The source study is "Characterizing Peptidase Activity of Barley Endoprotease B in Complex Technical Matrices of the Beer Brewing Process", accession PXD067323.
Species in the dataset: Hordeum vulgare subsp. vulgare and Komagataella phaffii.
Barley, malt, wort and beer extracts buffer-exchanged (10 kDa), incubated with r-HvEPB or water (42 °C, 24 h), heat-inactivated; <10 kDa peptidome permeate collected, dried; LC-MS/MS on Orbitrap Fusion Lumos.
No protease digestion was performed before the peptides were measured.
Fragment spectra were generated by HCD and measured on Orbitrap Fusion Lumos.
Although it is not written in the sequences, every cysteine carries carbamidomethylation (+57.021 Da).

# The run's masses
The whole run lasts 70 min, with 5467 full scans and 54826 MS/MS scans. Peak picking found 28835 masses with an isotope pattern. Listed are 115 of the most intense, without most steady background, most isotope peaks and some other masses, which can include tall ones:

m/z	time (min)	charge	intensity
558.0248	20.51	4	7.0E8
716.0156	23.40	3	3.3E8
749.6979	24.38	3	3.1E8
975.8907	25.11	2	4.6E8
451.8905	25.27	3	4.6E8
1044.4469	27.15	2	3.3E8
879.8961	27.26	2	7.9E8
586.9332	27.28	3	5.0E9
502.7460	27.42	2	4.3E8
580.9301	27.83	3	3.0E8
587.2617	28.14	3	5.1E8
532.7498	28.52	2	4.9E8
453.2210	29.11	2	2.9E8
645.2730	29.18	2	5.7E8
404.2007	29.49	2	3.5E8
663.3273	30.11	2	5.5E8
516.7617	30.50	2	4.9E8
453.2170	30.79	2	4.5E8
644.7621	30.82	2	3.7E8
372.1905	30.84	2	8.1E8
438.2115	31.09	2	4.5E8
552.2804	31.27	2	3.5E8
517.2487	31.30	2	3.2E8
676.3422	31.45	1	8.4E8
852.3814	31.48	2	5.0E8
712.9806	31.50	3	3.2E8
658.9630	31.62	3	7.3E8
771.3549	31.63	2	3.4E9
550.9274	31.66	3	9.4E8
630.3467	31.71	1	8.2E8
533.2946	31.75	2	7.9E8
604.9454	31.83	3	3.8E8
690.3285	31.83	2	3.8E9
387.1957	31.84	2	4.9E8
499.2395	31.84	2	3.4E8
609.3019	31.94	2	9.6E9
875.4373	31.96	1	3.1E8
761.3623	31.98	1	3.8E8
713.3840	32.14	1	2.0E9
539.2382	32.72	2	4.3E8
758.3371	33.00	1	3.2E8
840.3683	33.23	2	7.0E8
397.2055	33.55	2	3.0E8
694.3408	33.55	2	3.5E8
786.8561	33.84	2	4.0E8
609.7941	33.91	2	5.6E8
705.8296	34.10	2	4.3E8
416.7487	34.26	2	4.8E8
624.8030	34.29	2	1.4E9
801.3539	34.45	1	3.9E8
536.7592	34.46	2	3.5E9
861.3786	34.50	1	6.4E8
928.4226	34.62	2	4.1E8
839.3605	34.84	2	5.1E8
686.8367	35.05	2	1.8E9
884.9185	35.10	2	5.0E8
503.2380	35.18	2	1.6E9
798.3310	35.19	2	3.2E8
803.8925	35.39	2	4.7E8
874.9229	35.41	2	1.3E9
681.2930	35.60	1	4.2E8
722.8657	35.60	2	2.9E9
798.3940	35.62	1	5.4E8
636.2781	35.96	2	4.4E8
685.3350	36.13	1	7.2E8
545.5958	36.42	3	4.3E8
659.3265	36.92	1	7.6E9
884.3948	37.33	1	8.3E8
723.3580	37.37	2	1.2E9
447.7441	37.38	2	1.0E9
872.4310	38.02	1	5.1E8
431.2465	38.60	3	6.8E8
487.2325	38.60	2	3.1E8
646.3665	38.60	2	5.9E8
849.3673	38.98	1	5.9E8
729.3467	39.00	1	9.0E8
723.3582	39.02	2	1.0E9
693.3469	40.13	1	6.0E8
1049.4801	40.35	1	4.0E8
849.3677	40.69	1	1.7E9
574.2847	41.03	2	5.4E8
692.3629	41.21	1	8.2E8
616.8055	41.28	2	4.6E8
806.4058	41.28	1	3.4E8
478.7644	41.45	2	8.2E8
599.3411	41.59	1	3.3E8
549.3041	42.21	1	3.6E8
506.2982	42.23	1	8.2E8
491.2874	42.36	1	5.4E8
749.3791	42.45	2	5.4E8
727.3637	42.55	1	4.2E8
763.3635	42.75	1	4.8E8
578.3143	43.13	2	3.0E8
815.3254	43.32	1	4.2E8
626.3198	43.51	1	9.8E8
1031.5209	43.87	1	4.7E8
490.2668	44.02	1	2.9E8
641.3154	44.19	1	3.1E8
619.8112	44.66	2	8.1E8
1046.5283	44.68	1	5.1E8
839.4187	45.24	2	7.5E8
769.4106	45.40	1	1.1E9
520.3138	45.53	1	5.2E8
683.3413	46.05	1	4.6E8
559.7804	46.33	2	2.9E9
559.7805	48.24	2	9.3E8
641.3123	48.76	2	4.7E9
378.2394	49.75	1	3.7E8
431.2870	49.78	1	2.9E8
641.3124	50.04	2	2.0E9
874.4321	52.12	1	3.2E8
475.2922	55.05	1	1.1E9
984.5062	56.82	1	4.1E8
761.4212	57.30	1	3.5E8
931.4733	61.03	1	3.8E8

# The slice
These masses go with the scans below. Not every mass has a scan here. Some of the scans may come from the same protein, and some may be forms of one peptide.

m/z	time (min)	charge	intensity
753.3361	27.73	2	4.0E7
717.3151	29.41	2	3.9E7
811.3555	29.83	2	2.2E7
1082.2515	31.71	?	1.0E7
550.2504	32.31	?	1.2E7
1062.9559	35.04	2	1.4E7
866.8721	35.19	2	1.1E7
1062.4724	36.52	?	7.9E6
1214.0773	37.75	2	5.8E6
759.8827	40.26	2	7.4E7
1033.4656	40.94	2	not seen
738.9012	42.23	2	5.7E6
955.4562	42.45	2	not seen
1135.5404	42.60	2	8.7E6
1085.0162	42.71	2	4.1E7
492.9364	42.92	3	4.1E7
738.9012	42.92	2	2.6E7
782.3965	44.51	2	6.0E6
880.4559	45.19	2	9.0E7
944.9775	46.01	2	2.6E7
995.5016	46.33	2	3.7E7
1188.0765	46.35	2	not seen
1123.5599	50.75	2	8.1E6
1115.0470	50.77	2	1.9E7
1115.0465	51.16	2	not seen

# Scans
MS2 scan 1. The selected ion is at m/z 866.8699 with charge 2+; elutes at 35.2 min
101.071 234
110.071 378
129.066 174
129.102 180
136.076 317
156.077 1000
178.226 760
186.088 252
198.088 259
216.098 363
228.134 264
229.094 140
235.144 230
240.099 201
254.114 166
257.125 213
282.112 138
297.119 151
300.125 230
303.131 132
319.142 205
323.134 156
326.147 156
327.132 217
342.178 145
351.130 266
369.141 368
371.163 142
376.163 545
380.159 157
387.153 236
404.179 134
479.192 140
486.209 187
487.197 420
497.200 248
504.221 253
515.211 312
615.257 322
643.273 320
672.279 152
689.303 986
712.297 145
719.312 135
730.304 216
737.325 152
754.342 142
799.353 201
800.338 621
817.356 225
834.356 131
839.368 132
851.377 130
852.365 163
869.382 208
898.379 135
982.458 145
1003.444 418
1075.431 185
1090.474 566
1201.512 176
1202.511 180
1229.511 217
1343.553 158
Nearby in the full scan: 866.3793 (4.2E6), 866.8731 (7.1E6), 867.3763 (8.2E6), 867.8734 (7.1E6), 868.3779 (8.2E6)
Peptide: (-17.03)-QTSSQQSWQGQQGYH (confidence 99%)
Protein: Predicted protein (F2EA67, Hordeum vulgare)
Peak assignments: 156.08 is y1; 689.30 is y6; 800.34 is y7-17; 1090.47 is y9; 376.16 is y3; 487.20 is y4-17; 1003.44 is y8; 110.07 is H immonium; 369.14 is b4-18; 216.10 is internal SQ; 615.26 is y5-17; 643.27 is b6; 136.08 is Y immonium; 515.21 is b5; 198.09 is internal SQ-18; 504.22 is y4; 186.09 is internal QG; 497.20 is b5-18; 387.15 is b4; 101.07 is Q immonium; 817.36 is y7; 1229.51 is b11; 730.30 is b7; 257.13 is internal QQ; 319.14 is y2; 486.21 is y4-18; 1202.51 is y10-17 M+1; 1201.51 is y10-17; 672.28 is y6-17; 712.30 is b7-18; 282.11 is b3-18; 898.38 is b8-18; 404.18 is internal TSSQ; 303.13 is internal SSQ

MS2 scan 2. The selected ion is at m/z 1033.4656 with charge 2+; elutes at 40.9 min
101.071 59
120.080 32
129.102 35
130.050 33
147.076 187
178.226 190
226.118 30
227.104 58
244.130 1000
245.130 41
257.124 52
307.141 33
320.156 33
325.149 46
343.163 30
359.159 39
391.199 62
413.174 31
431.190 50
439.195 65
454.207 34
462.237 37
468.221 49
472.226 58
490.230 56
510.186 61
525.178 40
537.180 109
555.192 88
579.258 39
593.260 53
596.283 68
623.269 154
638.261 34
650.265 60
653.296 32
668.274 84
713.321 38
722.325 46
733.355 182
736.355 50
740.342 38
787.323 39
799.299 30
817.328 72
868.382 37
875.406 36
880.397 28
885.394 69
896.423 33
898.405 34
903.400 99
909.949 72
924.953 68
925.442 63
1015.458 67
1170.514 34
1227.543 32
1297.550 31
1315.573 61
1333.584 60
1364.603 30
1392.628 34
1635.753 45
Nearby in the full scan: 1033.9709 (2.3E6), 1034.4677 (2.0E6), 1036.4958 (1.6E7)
Peptide: SSQQPGQGQQGSYPGSTFPQ (confidence 90%)
Protein: Predicted protein (F2EA67, Hordeum vulgare)
Peak assignments: 244.13 is y2; 147.08 is y1; 733.36 is y7; 596.28 is internal PGQGQQ; 391.20 is y3; 1315.57 is b13-18; 1333.58 is b13; 101.07 is Q immonium; 227.10 is y2-17; 490.23 is internal PGSTF; 257.12 is internal QQ; 431.19 is b4; 468.22 is internal PGQGQ; 1635.75 is y16; 245.13 is internal FP; 713.32 is b7; 898.41 is b9; 1170.51 is b12; 896.42 is y8; 130.05 is y1-17; 120.08 is F immonium; 413.17 is b4-18; 226.12 is y2-18; 343.16 is internal PGST; 880.40 is b9-18

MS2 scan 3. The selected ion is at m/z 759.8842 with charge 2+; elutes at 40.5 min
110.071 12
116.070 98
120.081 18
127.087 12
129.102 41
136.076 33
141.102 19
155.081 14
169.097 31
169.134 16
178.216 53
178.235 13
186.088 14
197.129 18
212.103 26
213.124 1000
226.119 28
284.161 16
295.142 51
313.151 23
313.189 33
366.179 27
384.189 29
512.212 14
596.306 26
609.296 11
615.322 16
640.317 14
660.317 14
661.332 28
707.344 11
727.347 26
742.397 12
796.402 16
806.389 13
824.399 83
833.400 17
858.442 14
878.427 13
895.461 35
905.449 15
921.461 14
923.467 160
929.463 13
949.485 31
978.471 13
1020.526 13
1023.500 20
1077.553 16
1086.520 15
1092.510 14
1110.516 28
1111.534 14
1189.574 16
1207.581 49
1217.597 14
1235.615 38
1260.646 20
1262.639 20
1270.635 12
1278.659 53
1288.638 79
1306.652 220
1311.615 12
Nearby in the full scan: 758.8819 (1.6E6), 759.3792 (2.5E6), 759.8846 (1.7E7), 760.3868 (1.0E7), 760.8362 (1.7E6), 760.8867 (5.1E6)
Peptide: VPSKGGSFYPGGTAPP (confidence 99%)
Protein: Predicted protein (F2EA67, Hordeum vulgare)
Peak assignments: 213.12 is y2; 1306.65 is b14; 923.47 is b9; 116.07 is y1; 1288.64 is b14-18; 1278.66 is a14; 1235.62 is b13; 136.08 is Y immonium; 313.19 is internal PSK; 169.10 is internal AP; 384.19 is internal PGGTA; 596.31 is y7; 212.10 is internal PGG; 313.15 is internal PGGT; 141.10 is internal AP-28; 120.08 is F immonium; 197.13 is b2; 169.13 is a2; 1077.55 is b11; 284.16 is b3; 905.45 is b9-18; 155.08 is internal PG; 1217.60 is b13-18; 1020.53 is b10; 742.40 is b8-18; 127.09 is internal PG-28; 609.30 is b13-18^2+

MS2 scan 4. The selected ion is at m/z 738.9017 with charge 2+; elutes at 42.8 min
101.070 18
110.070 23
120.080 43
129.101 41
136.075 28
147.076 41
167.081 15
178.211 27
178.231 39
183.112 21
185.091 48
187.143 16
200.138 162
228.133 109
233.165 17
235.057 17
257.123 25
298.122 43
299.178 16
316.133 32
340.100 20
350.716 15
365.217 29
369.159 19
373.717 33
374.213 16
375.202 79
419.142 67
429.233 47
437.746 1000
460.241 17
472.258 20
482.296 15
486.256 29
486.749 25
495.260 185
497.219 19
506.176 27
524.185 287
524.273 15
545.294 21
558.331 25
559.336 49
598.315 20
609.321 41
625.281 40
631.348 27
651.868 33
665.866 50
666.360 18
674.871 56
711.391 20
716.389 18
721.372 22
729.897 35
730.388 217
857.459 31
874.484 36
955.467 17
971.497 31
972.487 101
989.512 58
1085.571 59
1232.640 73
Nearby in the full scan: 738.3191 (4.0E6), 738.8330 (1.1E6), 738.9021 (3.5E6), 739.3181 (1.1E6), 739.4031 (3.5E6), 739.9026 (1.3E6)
Peptide: NIFLDSRSRQLQ (confidence 99%)
Protein: Predicted protein (F2EA67, Hordeum vulgare)
Peak assignments: 437.75 is y7^2+; 730.39 is p-17^2+; 495.26 is y8^2+; 200.14 is a2; 228.13 is b2; 972.49 is y8-17; 375.20 is b3; 1232.64 is y10-17; 1085.57 is y9-17; 989.51 is y8; 665.87 is b11^2+; 429.23 is y7-17^2+; 120.08 is F immonium; 609.32 is b10^2+; 147.08 is y1; 874.48 is y7; 729.90 is p-18^2+; 857.46 is y7-17; 971.50 is y8-18; 486.26 is y8-18^2+; 631.35 is y5; 486.75 is y8-17^2+; 545.29 is b9^2+; 101.07 is Q immonium

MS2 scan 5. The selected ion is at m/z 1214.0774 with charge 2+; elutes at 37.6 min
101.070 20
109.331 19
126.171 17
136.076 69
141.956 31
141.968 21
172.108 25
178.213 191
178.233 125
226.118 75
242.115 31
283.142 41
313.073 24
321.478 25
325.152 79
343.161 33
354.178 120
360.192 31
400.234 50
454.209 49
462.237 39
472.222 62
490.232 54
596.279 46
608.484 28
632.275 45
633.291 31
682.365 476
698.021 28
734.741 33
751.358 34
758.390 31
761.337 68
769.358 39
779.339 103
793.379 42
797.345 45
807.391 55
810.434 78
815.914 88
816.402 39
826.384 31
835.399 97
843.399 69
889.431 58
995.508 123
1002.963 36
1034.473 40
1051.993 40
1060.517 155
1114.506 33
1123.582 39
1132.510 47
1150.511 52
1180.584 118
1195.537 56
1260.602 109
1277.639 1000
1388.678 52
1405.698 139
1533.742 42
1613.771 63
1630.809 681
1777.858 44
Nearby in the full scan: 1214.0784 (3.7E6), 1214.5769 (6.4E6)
Peptide: GSYPGSTFPQQPGQGQQPGQRQP (confidence 99%)
Protein: Predicted protein (F2EA67, Hordeum vulgare)
Peak assignments: 1277.64 is y12; 1630.81 is y15; 682.37 is y6; 1060.52 is y20^2+; 1405.70 is y13; 995.51 is y9; 354.18 is internal PQQ; 1180.58 is y11; 1260.60 is y12-17; 779.34 is b8-18; 815.91 is y15^2+; 810.43 is y7; 226.12 is y2-18; 136.08 is Y immonium; 1613.77 is y15-17; 889.43 is y16^2+; 807.39 is y15-17^2+; 490.23 is internal PGSTF; 1388.68 is y13-17; 1150.51 is b11; 400.23 is y3; 1132.51 is b11-18; 596.28 is internal PGQGQQ; 632.28 is b7-18; 797.35 is b8; 1777.86 is y16; 1533.74 is y14; 283.14 is internal QPG; 1051.99 is y20-17^2+; 1123.58 is y10; 769.36 is a8; 343.16 is internal PGST; 242.12 is internal PGS; 101.07 is Q immonium

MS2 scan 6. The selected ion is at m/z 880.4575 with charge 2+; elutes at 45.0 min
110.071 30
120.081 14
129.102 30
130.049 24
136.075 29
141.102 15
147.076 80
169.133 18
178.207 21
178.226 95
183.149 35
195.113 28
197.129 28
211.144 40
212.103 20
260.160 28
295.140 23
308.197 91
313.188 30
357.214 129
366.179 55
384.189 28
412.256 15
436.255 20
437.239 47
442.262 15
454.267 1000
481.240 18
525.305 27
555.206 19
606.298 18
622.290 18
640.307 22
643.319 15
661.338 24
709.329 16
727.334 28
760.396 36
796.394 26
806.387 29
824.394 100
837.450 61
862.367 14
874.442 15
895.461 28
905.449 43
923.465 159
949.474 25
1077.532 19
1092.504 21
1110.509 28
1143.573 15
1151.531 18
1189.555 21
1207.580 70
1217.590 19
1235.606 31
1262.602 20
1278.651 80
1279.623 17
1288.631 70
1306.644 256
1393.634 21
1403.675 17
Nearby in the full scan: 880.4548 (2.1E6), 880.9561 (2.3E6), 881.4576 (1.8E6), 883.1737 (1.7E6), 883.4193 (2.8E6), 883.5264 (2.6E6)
Against scan 3, the neutral mass is about 241.15 Da heavier. Recurring here: that scan's b2, b9, b11, b13 and b14. Shifted by that mass: that scan's y1 to 357.21 (y3 here), y2 to 454.27 (y4 here), y7 to 837.45 (y9 here).
Peptide: VPSKGGSFYPGGTAPPLQ (confidence 99%)
Protein: Predicted protein (F2EA67, Hordeum vulgare)
Peak assignments: 454.27 is y4; 1306.64 is b14; 923.47 is b9; 357.21 is y3; 308.20 is internal PPL; 1278.65 is a14; 147.08 is y1; 1288.63 is b14-18; 837.45 is y9; 437.24 is y4-17; 905.45 is b9-18; 211.14 is internal PL; 760.40 is b8; 183.15 is internal PL-28; 1235.61 is b13; 313.19 is internal PSK; 136.08 is Y immonium; 260.16 is y2; 384.19 is internal PGGTA; 195.11 is internal PP; 197.13 is b2; 525.31 is y5; 130.05 is y1-17; 212.10 is internal PGG; 436.26 is y4-18; 1077.53 is b11; 1217.59 is b13-18; 169.13 is a2; 481.24 is internal PGGTAP; 412.26 is b4; 120.08 is F immonium

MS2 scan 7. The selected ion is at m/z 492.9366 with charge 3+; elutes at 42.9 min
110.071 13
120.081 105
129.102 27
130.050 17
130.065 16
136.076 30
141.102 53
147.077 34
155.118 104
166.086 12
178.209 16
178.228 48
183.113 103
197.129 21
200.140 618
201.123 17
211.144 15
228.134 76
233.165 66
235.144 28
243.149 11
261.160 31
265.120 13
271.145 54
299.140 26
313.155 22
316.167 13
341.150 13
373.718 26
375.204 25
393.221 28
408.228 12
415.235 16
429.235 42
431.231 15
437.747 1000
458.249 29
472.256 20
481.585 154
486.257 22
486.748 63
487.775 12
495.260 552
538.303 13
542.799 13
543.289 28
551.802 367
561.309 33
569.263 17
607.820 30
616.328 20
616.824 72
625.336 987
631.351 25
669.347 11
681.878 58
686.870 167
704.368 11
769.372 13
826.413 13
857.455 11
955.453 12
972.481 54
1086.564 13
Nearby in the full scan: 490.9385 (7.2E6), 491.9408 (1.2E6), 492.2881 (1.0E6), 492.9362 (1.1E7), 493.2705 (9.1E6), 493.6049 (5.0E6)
The same neutral mass as scan 4, at another charge and at about the same time. The peaks in common include that scan's b2, b3, y1, y5, y7^2+ and y8^2+.
Peptide: NIFLDSRSRQLQ (confidence 99%)
Protein: Predicted protein (F2EA67, Hordeum vulgare)
Peak assignments: 437.75 is y7^2+; 625.34 is y10^2+; 200.14 is a2; 495.26 is y8^2+; 551.80 is y9^2+; 120.08 is F immonium; 228.13 is b2; 616.82 is y10-17^2+; 233.17 is internal IF-28; 486.75 is y8-17^2+; 681.88 is y11^2+; 972.48 is y8-17; 429.24 is y7-17^2+; 147.08 is y1; 261.16 is internal IF; 543.29 is y9-17^2+; 631.35 is y5; 375.20 is b3; 486.26 is y8-18^2+; 616.33 is y10-18^2+; 130.05 is y1-17; 542.80 is y9-18^2+; 857.46 is y7-17

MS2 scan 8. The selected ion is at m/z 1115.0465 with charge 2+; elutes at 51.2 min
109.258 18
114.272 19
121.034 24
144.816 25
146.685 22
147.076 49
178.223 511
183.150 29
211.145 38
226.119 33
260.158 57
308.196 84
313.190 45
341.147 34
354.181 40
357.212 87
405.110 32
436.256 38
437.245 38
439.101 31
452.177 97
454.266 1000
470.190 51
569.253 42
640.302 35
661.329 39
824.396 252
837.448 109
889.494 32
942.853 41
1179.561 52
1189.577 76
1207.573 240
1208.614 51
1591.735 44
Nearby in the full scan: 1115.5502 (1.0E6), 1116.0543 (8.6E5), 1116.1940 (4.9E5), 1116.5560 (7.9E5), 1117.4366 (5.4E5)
Against scan 6, the neutral mass is about 469.18 Da heavier. Recurring here: scan 6's y1, y2, y3, y4 and y9.
Peptide: (-17.03)-QQTEVPSKGGSFYPGGTAPPLQ (confidence 90%)
Protein: Predicted protein (F2EA67, Hordeum vulgare)
Peak assignments: 454.27 is y4; 837.45 is y9; 452.18 is b4-18; 357.21 is y3; 308.20 is internal PPL; 260.16 is y2; 470.19 is b4; 147.08 is y1; 313.19 is internal PSK; 569.25 is b5; 436.26 is y4-18; 437.25 is y4-17; 211.15 is internal PL; 341.15 is b3; 183.15 is internal PL-28

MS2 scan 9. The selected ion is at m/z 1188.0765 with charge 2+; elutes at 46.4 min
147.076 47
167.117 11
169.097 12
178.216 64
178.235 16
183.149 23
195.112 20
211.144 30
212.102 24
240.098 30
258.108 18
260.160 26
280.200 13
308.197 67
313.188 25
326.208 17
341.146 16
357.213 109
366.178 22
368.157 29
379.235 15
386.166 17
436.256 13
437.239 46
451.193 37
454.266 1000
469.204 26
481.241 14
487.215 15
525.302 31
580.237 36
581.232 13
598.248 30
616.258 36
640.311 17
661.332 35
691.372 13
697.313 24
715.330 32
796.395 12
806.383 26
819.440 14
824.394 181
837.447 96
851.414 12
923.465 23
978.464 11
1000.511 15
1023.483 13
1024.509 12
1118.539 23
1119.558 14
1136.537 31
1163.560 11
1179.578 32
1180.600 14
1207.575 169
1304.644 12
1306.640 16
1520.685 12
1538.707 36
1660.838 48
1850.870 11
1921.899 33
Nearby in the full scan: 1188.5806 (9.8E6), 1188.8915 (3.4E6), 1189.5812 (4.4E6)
Against scan 6, the neutral mass is about 615.24 Da heavier. Recurring here: scan 6's y1, y2, y3, y4, y5 and y9. Shifted by that mass: scan 6's b9 to 1538.71 (b14 here), b13 to 1850.87 (b18 here), b14 to 1921.90 (b19 here).
Peptide: EQQTEVPSKGGSFYPGGTAPPLQ (confidence 99%)
Protein: Predicted protein (F2EA67, Hordeum vulgare)
Peak assignments: 454.27 is y4; 357.21 is y3; 837.45 is y9; 308.20 is internal PPL; 1660.84 is y17; 147.08 is y1; 437.24 is y4-17; 1538.71 is b14; 616.26 is b5; 1921.90 is b19; 1179.58 is p-17^2+; 715.33 is b6; 525.30 is y5; 240.10 is b2-18; 598.25 is b5-18; 211.14 is internal PL; 368.16 is b3-18; 260.16 is y2; 469.20 is b4-18; 313.19 is internal PSK; 212.10 is internal PGG; 697.31 is b6-18; 183.15 is internal PL-28; 195.11 is internal PP; 258.11 is b2; 386.17 is b3; 1000.51 is y10; 487.22 is b4; 379.24 is internal APPL; 819.44 is y9-18; 481.24 is internal PGGTAP; 436.26 is y4-18; 1520.69 is b14-18; 169.10 is internal AP; 167.12 is internal PP-28; 1850.87 is b18

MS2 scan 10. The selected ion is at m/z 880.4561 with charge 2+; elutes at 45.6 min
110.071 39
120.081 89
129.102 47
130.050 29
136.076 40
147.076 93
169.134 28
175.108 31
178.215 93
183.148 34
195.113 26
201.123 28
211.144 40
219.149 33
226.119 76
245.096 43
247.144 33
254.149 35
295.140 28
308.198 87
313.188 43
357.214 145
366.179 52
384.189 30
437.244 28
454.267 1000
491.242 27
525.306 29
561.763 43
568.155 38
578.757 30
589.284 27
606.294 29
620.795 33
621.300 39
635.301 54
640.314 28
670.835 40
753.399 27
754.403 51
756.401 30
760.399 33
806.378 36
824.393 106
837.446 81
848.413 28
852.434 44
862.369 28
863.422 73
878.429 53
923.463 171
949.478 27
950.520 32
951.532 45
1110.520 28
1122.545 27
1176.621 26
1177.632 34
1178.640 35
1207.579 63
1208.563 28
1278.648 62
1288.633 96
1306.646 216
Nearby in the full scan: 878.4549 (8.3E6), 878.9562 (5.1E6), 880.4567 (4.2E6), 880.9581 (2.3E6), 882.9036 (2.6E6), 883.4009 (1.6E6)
Same precursor as scan 6. The peaks in common include that scan's b8, b9, b14, y1, y3, y4, y5 and y9.
Peptide: VPSKGGSFYPGGTAPPLQ (confidence 90%)
Protein: Predicted protein (F2EA67, Hordeum vulgare)
Peak assignments: 454.27 is y4; 1306.65 is b14; 923.46 is b9; 357.21 is y3; 1288.63 is b14-18; 147.08 is y1; 120.08 is F immonium; 308.20 is internal PPL; 837.45 is y9; 1278.65 is a14; 313.19 is internal PSK; 211.14 is internal PL; 136.08 is Y immonium; 183.15 is internal PL-28; 760.40 is b8; 384.19 is internal PGGTA; 525.31 is y5; 130.05 is y1-17; 437.24 is y4-17; 169.13 is a2; 195.11 is internal PP

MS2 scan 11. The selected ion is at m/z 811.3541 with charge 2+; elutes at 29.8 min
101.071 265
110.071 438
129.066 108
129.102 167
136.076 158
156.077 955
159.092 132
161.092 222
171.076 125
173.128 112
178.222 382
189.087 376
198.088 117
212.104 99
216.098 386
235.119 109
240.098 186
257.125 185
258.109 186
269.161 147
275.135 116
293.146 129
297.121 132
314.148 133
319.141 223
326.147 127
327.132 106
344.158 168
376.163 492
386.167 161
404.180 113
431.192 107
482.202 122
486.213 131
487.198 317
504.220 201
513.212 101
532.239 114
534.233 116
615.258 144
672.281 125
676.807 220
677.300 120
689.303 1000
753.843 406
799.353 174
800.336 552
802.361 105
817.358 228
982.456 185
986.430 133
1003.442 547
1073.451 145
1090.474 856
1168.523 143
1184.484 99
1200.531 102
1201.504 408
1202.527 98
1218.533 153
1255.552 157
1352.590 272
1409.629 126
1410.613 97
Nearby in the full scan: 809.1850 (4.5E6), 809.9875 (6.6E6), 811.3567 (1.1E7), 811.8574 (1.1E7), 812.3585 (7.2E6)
Against scan 1, the neutral mass is about 111.03 Da lighter. Recurring here: that scan's y1, y2, y3, y4, y6, y7, y8 and y9. Moved by the same mass: scan 1's b5 to 404.18 (b4 here), b6 to 532.24 (b5 here).
Peptide: TSSQQSWQGQQGYH (confidence 99%)
Protein: Predicted protein (F2EA67, Hordeum vulgare)
Peak assignments: 689.30 is y6; 156.08 is y1; 1090.47 is y9; 800.34 is y7-17; 1003.44 is y8; 376.16 is y3; 110.07 is H immonium; 1201.50 is y10-17; 216.10 is internal SQ; 189.09 is b2; 487.20 is y4-17; 101.07 is Q immonium; 817.36 is y7; 319.14 is y2; 161.09 is a2; 504.22 is y4; 258.11 is b3-18; 257.13 is internal QQ; 344.16 is internal SQQ; 386.17 is b4-18; 136.08 is Y immonium; 1218.53 is y10; 1073.45 is y9-17; 615.26 is y5-17; 314.15 is internal QGQ; 159.09 is W immonium; 486.21 is y4-18; 326.15 is internal SQQ-18; 672.28 is y6-17; 171.08 is b2-18; 198.09 is internal SQ-18; 532.24 is b5; 404.18 is b4; 431.19 is internal SSQQ; 1200.53 is y10-18

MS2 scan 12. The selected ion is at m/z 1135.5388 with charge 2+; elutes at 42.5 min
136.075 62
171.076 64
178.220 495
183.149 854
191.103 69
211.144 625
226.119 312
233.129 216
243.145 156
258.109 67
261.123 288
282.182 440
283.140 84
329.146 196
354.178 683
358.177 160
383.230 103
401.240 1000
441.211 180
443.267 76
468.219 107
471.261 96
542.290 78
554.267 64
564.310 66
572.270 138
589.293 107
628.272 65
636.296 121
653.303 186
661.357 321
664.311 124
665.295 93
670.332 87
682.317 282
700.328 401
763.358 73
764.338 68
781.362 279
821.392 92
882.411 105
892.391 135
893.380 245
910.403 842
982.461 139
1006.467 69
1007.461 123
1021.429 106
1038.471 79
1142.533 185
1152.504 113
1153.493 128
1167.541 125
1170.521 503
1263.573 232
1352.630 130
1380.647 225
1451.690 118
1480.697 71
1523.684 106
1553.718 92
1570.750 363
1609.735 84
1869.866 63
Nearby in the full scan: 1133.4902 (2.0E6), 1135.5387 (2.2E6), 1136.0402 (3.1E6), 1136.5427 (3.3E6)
Peptide: SATSPQQPGQGQGQQEPYPIAT (confidence 90%)
Protein: a variant or close relative of Predicted protein (F2EA67, Hordeum vulgare)
Peak assignments: 401.24 is y4; 354.18 is internal PQQ; 282.18 is internal PIA; 700.33 is b7; 1570.75 is y15; 661.36 is y6; 682.32 is b7-18; 329.15 is b4-18; 441.21 is internal SPQQ; 358.18 is internal PYP; 982.46 is b10; 572.27 is b6; 1352.63 is b14; 1167.54 is b12; 468.22 is internal PGQGQ; 383.23 is y4-18; 471.26 is internal PYPI; 1553.72 is y15-17; 1609.74 is b16; 283.14 is internal QPG; 1480.70 is b15; 191.10 is y2; 564.31 is y5; 554.27 is b6-18; 1869.87 is b18; 136.08 is Y immonium

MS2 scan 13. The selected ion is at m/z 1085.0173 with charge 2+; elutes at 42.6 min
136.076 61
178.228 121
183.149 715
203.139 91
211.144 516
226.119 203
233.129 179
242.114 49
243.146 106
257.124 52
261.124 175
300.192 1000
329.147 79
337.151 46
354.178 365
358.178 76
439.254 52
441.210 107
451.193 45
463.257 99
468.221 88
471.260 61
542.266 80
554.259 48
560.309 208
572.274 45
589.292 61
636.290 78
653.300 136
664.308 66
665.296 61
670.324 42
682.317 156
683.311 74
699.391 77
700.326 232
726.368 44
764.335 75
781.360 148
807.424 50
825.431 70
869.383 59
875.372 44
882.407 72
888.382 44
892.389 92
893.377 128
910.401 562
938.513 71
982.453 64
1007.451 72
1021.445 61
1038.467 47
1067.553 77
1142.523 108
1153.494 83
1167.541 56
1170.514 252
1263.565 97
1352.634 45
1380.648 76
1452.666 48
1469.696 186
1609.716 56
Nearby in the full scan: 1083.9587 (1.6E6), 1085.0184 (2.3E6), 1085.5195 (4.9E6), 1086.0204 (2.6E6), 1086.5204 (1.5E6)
Relative to scan 12, this peptide measures about 101.04 Da lighter. Recurring here: that scan's b6, b7, b10, b12, b14 and b16. Shifted by that mass: scan 12's y4 to 300.19 (y3 here), y5 to 463.26 (y4 here), y6 to 560.31 (y5 here), y15 to 1469.70 (y14 here).
Peptide: SATSPQQPGQGQGQQEPYPIA (confidence 90%)
Protein: a variant or close relative of Predicted protein (F2EA67, Hordeum vulgare)
Peak assignments: 300.19 is y3; 354.18 is internal PQQ; 700.33 is b7; 560.31 is y5; 1469.70 is y14; 682.32 is b7-18; 441.21 is internal SPQQ; 463.26 is y4; 203.14 is y2; 468.22 is internal PGQGQ; 329.15 is b4-18; 358.18 is internal PYP; 982.45 is b10; 471.26 is internal PYPI; 136.08 is Y immonium; 1167.54 is b12; 1609.72 is b16; 242.11 is b3-18; 554.26 is b6-18; 1452.67 is y14-17; 572.27 is b6; 1352.63 is b14

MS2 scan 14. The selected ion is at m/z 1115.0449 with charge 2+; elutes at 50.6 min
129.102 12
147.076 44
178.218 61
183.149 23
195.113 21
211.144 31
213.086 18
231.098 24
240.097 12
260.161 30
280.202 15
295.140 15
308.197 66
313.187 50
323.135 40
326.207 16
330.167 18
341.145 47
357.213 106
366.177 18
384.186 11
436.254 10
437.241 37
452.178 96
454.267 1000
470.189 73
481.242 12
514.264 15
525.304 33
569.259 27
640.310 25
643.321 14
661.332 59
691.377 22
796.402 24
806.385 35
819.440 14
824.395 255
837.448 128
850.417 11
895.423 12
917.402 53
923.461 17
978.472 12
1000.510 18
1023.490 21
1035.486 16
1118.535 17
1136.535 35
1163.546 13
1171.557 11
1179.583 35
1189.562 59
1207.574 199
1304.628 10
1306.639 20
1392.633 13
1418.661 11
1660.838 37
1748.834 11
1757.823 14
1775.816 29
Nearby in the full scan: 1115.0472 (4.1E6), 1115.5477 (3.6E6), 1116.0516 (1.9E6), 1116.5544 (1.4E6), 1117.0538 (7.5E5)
The same precursor as scan 8. Shared peaks include scan 8's b3, b4, b5, y1, y2, y3, y4 and y9.
Peptide: (-17.03)-QQTEVPSKGGSFYPGGTAPPLQ (confidence 99%)
Protein: Predicted protein (F2EA67, Hordeum vulgare)
Peak assignments: 454.27 is y4; 837.45 is y9; 357.21 is y3; 452.18 is b4-18; 470.19 is b4; 308.20 is internal PPL; 313.19 is internal PSK; 341.15 is b3; 147.08 is y1; 323.14 is b3-18; 1660.84 is y17; 437.24 is y4-17; 525.30 is y5; 211.14 is internal PL; 260.16 is y2; 1775.82 is b18; 569.26 is b5; 231.10 is internal TE; 183.15 is internal PL-28; 195.11 is internal PP; 213.09 is internal TE-18; 1000.51 is y10; 330.17 is internal TEV; 514.26 is internal PSKGGS; 819.44 is y9-18; 1757.82 is b18-18; 1392.63 is b13; 481.24 is internal PGGTAP; 240.10 is b2; 384.19 is internal PGGTA; 436.25 is y4-18

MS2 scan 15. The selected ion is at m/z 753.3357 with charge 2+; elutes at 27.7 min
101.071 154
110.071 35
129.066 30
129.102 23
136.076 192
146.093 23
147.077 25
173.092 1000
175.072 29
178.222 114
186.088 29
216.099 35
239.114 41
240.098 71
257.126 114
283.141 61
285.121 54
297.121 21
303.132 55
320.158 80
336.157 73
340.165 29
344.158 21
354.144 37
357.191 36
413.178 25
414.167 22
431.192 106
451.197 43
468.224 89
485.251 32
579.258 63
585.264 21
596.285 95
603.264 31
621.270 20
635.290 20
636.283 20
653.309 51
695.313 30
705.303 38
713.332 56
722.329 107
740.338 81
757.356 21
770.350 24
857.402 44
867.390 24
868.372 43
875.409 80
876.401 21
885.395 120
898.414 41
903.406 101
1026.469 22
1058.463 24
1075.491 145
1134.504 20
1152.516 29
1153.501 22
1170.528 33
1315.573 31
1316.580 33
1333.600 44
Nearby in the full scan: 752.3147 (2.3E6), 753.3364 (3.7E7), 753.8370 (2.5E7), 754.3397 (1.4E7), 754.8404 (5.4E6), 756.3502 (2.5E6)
Relative to scan 2, this peptide measures about 560.26 Da lighter. The peaks in common include that scan's b4, b7, b9, b12 and b13. Moved by the same mass: that scan's y7 to 173.09 (y2 here), y8 to 336.16 (y3 here), y16 to 1075.49 (y11 here).
Peptide: SSQQPGQGQQGSYPG (confidence 99%)
Protein: Predicted protein (F2EA67, Hordeum vulgare)
Peak assignments: 173.09 is y2; 136.08 is Y immonium; 101.07 is Q immonium; 1075.49 is y11; 257.13 is internal QQ; 431.19 is b4; 903.41 is y9-18; 596.29 is internal PGQGQQ; 468.22 is internal PGQGQ; 336.16 is y3; 283.14 is internal QPG; 713.33 is b7; 303.13 is b3; 285.12 is b3-18; 1333.60 is b13; 898.41 is b9; 216.10 is internal SQ; 1316.58 is b13-17; 1170.53 is b12; 1315.57 is b13-18; 695.31 is b7-18; 340.17 is internal PGQG; 175.07 is b2; 186.09 is internal GQ; 1152.52 is b12-18; 147.08 is a2; 413.18 is b4-18; 770.35 is b8; 1058.46 is y11-17; 1153.50 is b12-17; 1026.47 is b10; 414.17 is b4-17; 585.26 is b6; 344.16 is internal SQQ

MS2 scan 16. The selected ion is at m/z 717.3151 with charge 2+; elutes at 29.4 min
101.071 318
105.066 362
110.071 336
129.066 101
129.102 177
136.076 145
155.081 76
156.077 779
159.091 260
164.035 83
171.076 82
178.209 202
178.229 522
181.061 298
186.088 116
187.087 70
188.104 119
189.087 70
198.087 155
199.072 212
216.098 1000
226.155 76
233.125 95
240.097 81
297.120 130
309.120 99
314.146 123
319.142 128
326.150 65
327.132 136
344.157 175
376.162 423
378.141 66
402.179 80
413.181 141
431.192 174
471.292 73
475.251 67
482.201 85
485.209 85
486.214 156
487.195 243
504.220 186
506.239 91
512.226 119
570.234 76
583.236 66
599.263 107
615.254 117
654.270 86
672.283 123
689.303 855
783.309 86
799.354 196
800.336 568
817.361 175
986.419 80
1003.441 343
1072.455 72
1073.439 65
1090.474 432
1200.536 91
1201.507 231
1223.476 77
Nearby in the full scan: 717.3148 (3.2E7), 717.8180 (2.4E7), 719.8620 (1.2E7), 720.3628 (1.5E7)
Against scan 11, the neutral mass is about 188.08 Da lighter. Recurring here: scan 11's y1, y2, y3, y4, y6, y7, y8 and y9. Moved by the same mass: scan 11's b4 to 216.10 (b2 here), b5 to 344.16 (b3 here).
Peptide: SQQSWQGQQGYH (confidence 99%)
Protein: Predicted protein (F2EA67, Hordeum vulgare)
Peak assignments: 216.10 is b2; 689.30 is y6; 156.08 is y1; 800.34 is y7-17; 1090.47 is y9; 376.16 is y3; 1003.44 is y8; 110.07 is H immonium; 101.07 is Q immonium; 159.09 is W immonium; 487.20 is y4-17; 1201.51 is y10-17; 199.07 is b2-17; 504.22 is y4; 344.16 is b3; 817.36 is y7; 431.19 is b4; 486.21 is y4-18; 198.09 is b2-18; 136.08 is Y immonium; 413.18 is b4-18; 327.13 is b3-17; 319.14 is y2; 314.15 is internal QGQ; 672.28 is y6-17; 188.10 is a2; 615.25 is y5-17; 186.09 is internal QG; 599.26 is b5-18; 402.18 is internal QSW; 986.42 is y8-17; 1072.46 is y9-18; 326.15 is b3-18; 1073.44 is y9-17

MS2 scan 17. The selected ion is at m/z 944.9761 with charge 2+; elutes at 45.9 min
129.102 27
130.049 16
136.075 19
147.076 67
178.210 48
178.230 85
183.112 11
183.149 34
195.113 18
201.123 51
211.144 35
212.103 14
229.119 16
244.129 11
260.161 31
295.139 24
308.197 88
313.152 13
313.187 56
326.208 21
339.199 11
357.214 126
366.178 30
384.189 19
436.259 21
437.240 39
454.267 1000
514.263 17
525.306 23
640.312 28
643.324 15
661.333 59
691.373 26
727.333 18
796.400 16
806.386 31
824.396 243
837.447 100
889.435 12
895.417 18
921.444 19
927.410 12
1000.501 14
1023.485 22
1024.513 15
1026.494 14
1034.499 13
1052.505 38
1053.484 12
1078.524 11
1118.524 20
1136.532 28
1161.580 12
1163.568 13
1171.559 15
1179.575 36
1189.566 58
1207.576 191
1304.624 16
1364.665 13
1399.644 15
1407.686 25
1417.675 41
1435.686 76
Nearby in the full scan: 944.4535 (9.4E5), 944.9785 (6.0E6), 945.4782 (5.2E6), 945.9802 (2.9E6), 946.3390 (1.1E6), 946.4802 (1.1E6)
Against scan 6, the neutral mass is about 129.04 Da heavier. The peaks in common include scan 6's y1, y2, y3, y4, y5 and y9. Moved by the same mass: that scan's b8 to 889.44 (b9 here), b9 to 1052.51 (b10 here), b14 to 1435.69 (b15 here).
Peptide: EVPSKGGSFYPGGTAPPLQ (confidence 90%)
Protein: Predicted protein (F2EA67, Hordeum vulgare)
Peak assignments: 454.27 is y4; 357.21 is y3; 837.45 is y9; 308.20 is internal PPL; 1435.69 is b15; 147.08 is y1; 313.19 is internal PSK; 201.12 is a2; 1417.68 is b15-18; 437.24 is y4-17; 1052.51 is b10; 211.14 is internal PL; 183.15 is internal PL-28; 260.16 is y2; 1407.69 is a15; 525.31 is y5; 436.26 is y4-18; 384.19 is internal PGGTA; 136.08 is Y immonium; 195.11 is internal PP; 514.26 is internal PSKGGS; 130.05 is y1-17; 229.12 is b2; 1024.51 is a10; 1000.50 is y10; 212.10 is internal PGG; 1034.50 is b10-18; 313.15 is internal PGGT; 889.44 is b9

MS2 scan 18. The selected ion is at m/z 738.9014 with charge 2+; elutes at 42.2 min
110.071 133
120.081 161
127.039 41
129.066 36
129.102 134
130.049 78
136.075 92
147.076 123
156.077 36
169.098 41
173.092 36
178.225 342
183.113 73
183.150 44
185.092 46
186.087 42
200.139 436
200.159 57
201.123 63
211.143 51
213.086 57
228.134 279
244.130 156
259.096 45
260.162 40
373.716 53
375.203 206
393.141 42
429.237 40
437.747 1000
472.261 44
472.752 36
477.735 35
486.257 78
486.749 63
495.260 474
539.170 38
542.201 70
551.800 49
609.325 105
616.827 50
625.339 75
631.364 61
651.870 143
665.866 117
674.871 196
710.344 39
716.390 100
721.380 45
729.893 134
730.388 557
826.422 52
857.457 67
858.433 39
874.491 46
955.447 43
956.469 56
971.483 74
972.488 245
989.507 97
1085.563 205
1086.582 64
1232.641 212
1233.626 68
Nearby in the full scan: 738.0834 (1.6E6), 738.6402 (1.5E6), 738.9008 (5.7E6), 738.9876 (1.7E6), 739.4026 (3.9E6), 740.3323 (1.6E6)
Same neutral mass as scan 7, in a different charge state. The peaks in common include that scan's b2, b3, y1, y5, y7^2+, y8^2+, y9^2+ and y10^2+.
Peptide: NIFLDSRSRQLQ (confidence 99%)
Protein: Predicted protein (F2EA67, Hordeum vulgare)
Peak assignments: 437.75 is y7^2+; 730.39 is p-17^2+; 495.26 is y8^2+; 200.14 is a2; 228.13 is b2; 972.49 is y8-17; 1232.64 is y10-17; 375.20 is b3; 1085.56 is y9-17; 120.08 is F immonium; 729.89 is p-18^2+; 147.08 is y1; 665.87 is b11^2+; 609.33 is b10^2+; 989.51 is y8; 486.26 is y8-18^2+; 130.05 is y1-17; 625.34 is y10^2+; 971.48 is y8-18; 857.46 is y7-17; 486.75 is y8-17^2+; 631.36 is y5; 616.83 is y10-17^2+; 551.80 is y9^2+; 874.49 is y7; 260.16 is y2; 429.24 is y7-17^2+; 129.07 is y1-18

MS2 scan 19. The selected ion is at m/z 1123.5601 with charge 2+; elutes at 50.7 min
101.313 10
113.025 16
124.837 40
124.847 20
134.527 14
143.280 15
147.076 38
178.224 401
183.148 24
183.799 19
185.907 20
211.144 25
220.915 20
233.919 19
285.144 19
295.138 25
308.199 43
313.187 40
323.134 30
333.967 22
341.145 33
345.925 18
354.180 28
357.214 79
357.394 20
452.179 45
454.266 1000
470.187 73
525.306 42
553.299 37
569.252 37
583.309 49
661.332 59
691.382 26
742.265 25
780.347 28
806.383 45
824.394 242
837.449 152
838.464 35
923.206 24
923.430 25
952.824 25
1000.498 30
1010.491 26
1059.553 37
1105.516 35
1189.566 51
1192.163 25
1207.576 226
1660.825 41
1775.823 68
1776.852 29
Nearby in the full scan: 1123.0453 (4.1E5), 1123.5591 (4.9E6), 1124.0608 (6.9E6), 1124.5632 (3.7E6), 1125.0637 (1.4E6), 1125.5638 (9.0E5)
Compared with scan 8, this peptide measures about 17.03 Da heavier. Recurring here: scan 8's y1, y3, y4 and y9.
Peptide: QQTEVPSKGGSFYPGGTAPPLQ (confidence 90%)
Protein: Predicted protein (F2EA67, Hordeum vulgare)
Peak assignments: 454.27 is y4; 837.45 is y9; 357.21 is y3; 470.19 is b4-17; 1775.82 is b18-17; 308.20 is internal PPL; 525.31 is y5; 1660.83 is y17; 313.19 is internal PSK; 147.08 is y1; 569.25 is b5-17; 341.15 is b3-17; 1000.50 is y10; 211.14 is internal PL; 183.15 is internal PL-28

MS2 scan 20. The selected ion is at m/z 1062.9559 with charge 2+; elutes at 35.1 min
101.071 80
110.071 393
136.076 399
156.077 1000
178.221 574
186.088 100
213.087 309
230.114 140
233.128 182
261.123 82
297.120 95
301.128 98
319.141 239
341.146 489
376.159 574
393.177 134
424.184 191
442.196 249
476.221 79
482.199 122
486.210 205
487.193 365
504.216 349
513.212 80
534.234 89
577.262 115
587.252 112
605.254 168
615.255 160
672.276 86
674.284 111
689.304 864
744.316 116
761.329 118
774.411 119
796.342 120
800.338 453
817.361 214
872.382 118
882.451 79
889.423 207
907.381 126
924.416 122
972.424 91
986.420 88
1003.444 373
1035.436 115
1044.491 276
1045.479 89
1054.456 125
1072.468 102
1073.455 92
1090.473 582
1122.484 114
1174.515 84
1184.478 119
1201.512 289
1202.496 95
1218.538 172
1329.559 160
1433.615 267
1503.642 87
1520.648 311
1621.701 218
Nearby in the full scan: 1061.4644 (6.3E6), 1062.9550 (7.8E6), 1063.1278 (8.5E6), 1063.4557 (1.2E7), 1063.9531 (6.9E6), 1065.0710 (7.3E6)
Compared with scan 11, the neutral mass is about 503.20 Da heavier. The peaks in common include scan 11's y1, y2, y3, y6, y7, y8, y9 and y10. Moved by the same mass: that scan's b4 to 907.38 (b8 here), b5 to 1035.44 (b9 here).
Peptide: YPDQTSSQQSWQGQQGYH (confidence 99%)
Protein: Predicted protein (F2EA67, Hordeum vulgare)
Peak assignments: 156.08 is y1; 689.30 is y6; 1090.47 is y9; 376.16 is y3; 341.15 is internal PDQ; 800.34 is y7-17; 136.08 is Y immonium; 110.07 is H immonium; 1003.44 is y8; 487.19 is y4-17; 504.22 is b4; 1520.65 is y13; 213.09 is internal PD; 1201.51 is y10-17; 1433.62 is y12; 442.20 is internal PDQT; 319.14 is y2; 1621.70 is b14; 817.36 is y7; 486.21 is y4-18; 233.13 is a2; 1218.54 is y10; 605.25 is b5; 1329.56 is y11-17; 615.26 is y5-17; 230.11 is internal QT; 907.38 is b8; 1054.46 is p-17^2+; 577.26 is a5; 1035.44 is b9; 1122.48 is b10; 587.25 is b5-18; 674.28 is b6-18; 1072.47 is y9-18; 186.09 is internal QG; 301.13 is y2-18; 1073.46 is y9-17; 972.42 is y17-18^2+; 986.42 is y8-17; 1503.64 is y13-17; 672.28 is y6-17; 261.12 is b2; 101.07 is Q immonium

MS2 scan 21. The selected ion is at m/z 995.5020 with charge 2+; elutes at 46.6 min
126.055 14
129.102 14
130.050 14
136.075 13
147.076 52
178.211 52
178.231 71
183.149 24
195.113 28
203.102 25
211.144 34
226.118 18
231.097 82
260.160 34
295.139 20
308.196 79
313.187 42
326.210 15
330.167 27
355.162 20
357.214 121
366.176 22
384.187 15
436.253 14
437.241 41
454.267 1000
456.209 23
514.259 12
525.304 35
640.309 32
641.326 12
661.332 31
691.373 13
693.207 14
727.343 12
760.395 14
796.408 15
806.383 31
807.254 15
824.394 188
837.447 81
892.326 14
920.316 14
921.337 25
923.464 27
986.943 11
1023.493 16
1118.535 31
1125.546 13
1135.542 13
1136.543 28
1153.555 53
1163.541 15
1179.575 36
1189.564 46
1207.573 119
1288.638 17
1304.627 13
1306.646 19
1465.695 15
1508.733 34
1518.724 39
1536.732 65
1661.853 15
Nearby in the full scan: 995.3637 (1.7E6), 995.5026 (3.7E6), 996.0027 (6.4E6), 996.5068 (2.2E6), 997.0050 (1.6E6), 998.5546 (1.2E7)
Against scan 17, this peptide measures about 101.05 Da heavier. Recurring here: scan 17's y1, y2, y3, y4, y5 and y9. Moved by the same mass: that scan's b2 to 330.17 (b3 here), b10 to 1153.56 (b11 here), b15 to 1536.73 (b16 here).
Peptide: TEVPSKGGSFYPGGTAPPLQ (confidence 90%)
Protein: Predicted protein (F2EA67, Hordeum vulgare)
Peak assignments: 454.27 is y4; 357.21 is y3; 231.10 is b2; 837.45 is y9; 308.20 is internal PPL; 1536.73 is b16; 1153.56 is b11; 147.08 is y1; 313.19 is internal PSK; 437.24 is y4-17; 1518.72 is b16-18; 525.30 is y5; 211.14 is internal PL; 1508.73 is a16; 260.16 is y2; 195.11 is internal PP; 330.17 is b3; 203.10 is a2; 183.15 is internal PL-28; 1465.70 is b15; 384.19 is internal PGGTA; 436.25 is y4-18; 130.05 is y1-17; 1135.54 is b11-18; 136.08 is Y immonium; 514.26 is internal PSKGGS

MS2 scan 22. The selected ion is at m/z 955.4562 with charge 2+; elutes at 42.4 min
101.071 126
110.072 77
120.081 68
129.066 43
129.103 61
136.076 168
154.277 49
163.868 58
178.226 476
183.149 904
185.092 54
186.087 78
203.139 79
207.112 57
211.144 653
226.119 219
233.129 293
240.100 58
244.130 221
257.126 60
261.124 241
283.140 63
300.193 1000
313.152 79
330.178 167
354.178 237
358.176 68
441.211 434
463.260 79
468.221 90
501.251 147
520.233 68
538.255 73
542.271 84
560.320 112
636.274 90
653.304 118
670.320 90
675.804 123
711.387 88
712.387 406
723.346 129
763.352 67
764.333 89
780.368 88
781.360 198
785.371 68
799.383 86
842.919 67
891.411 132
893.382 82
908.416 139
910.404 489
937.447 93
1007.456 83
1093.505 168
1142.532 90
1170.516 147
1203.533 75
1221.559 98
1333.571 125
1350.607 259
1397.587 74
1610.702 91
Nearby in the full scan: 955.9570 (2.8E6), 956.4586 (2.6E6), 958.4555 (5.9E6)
Compared with scan 13, the neutral mass is about 259.12 Da lighter. Shared peaks include that scan's y2, y3 and y4. Moved by the same mass: that scan's b6 to 313.15 (b3 here), b7 to 441.21 (b4 here), b10 to 723.35 (b7 here), b12 to 908.42 (b9 here), b14 to 1093.51 (b11 here).
Peptide: SPQQPGQGQGQQEPYPIA (confidence 99%)
Protein: a variant or close relative of Predicted protein (F2EA67, Hordeum vulgare)
Peak assignments: 300.19 is y3; 441.21 is b4; 1350.61 is b13; 354.18 is internal PQQ; 136.08 is Y immonium; 1093.51 is b11; 908.42 is b9; 891.41 is b9-17; 723.35 is b7; 101.07 is Q immonium; 1333.57 is b13-17; 1221.56 is b12; 1610.70 is b15; 468.22 is internal PGQGQ; 780.37 is b8; 799.38 is y7-18; 463.26 is y4; 203.14 is y2; 313.15 is b3; 1203.53 is b12-18; 538.26 is b5; 358.18 is internal PYP; 763.35 is b8-17; 283.14 is internal QPG; 185.09 is b2

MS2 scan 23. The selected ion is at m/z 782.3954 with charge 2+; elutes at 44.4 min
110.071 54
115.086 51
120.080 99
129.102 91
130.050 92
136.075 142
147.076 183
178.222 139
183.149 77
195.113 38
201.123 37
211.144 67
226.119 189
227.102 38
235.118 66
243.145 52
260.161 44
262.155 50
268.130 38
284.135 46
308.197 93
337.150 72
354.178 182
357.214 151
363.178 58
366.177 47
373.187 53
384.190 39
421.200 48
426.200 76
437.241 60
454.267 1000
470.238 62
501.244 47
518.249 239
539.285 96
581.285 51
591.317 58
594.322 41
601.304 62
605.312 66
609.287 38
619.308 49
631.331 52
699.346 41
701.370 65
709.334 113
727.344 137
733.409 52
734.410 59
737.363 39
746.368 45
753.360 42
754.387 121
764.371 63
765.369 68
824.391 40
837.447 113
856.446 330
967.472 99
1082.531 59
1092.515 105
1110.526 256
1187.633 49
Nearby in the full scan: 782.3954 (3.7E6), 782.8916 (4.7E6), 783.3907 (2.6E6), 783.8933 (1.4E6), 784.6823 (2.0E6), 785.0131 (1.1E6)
Compared with scan 10, the neutral mass is about 196.12 Da lighter. Recurring here: that scan's y1, y3, y4 and y9. Moved by the same mass: scan 10's b9 to 727.34 (b7 here), b14 to 1110.53 (b12 here).
Peptide: SKGGSFYPGGTAPPLQ (confidence 90%)
Protein: Predicted protein (F2EA67, Hordeum vulgare)
Peak assignments: 454.27 is y4; 1110.53 is b12; 147.08 is y1; 357.21 is y3; 136.08 is Y immonium; 727.34 is b7; 709.33 is b7-18; 837.45 is y9; 1092.52 is b12-18; 120.08 is F immonium; 308.20 is internal PPL; 130.05 is y1-17; 183.15 is internal PL-28; 211.14 is internal PL; 437.24 is y4-17; 1082.53 is a12; 243.15 is internal KGG; 260.16 is y2; 699.35 is a7; 824.39 is b8; 384.19 is internal PGGTA; 195.11 is internal PP

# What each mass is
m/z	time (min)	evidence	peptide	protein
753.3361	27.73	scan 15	SSQQPGQGQQGSYPG	Predicted protein (F2EA67)
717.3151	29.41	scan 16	SQQSWQGQQGYH	Predicted protein (F2EA67)
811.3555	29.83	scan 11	TSSQQSWQGQQGYH	Predicted protein (F2EA67)
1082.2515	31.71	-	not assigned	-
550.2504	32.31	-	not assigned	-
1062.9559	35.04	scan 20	YPDQTSSQQSWQGQQGYH	Predicted protein (F2EA67)
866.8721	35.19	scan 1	(-17.03)-QTSSQQSWQGQQGYH	Predicted protein (F2EA67)
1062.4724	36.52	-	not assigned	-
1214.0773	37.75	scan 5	GSYPGSTFPQQPGQGQQPGQRQP	Predicted protein (F2EA67)
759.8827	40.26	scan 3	VPSKGGSFYPGGTAPP	Predicted protein (F2EA67)
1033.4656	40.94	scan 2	SSQQPGQGQQGSYPGSTFPQ	Predicted protein (F2EA67)
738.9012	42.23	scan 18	NIFLDSRSRQLQ	Predicted protein (F2EA67)
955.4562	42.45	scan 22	SPQQPGQGQGQQEPYPIA	a variant or close relative of Predicted protein (F2EA67)
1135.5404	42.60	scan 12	SATSPQQPGQGQGQQEPYPIAT	a variant or close relative of Predicted protein (F2EA67)
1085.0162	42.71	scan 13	SATSPQQPGQGQGQQEPYPIA	a variant or close relative of Predicted protein (F2EA67)
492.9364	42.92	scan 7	NIFLDSRSRQLQ	Predicted protein (F2EA67)
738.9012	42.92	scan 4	NIFLDSRSRQLQ	Predicted protein (F2EA67)
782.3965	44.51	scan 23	SKGGSFYPGGTAPPLQ	Predicted protein (F2EA67)
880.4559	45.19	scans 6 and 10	VPSKGGSFYPGGTAPPLQ	Predicted protein (F2EA67)
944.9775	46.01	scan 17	EVPSKGGSFYPGGTAPPLQ	Predicted protein (F2EA67)
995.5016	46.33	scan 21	TEVPSKGGSFYPGGTAPPLQ	Predicted protein (F2EA67)
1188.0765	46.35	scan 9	EQQTEVPSKGGSFYPGGTAPPLQ	Predicted protein (F2EA67)
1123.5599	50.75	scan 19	QQTEVPSKGGSFYPGGTAPPLQ	Predicted protein (F2EA67)
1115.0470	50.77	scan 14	(-17.03)-QQTEVPSKGGSFYPGGTAPPLQ	Predicted protein (F2EA67)
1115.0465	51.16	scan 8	(-17.03)-QQTEVPSKGGSFYPGGTAPPLQ	Predicted protein (F2EA67)

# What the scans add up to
- Scans 1, 2, 3, 4, 5, 6, 7, 8, 9, 10, 11, 12, 13, 14, 15, 16, 17, 18, 19, 20, 21, 22 and 23: 18 peptides of Predicted protein (F2EA67, Hordeum vulgare) or of its close relatives.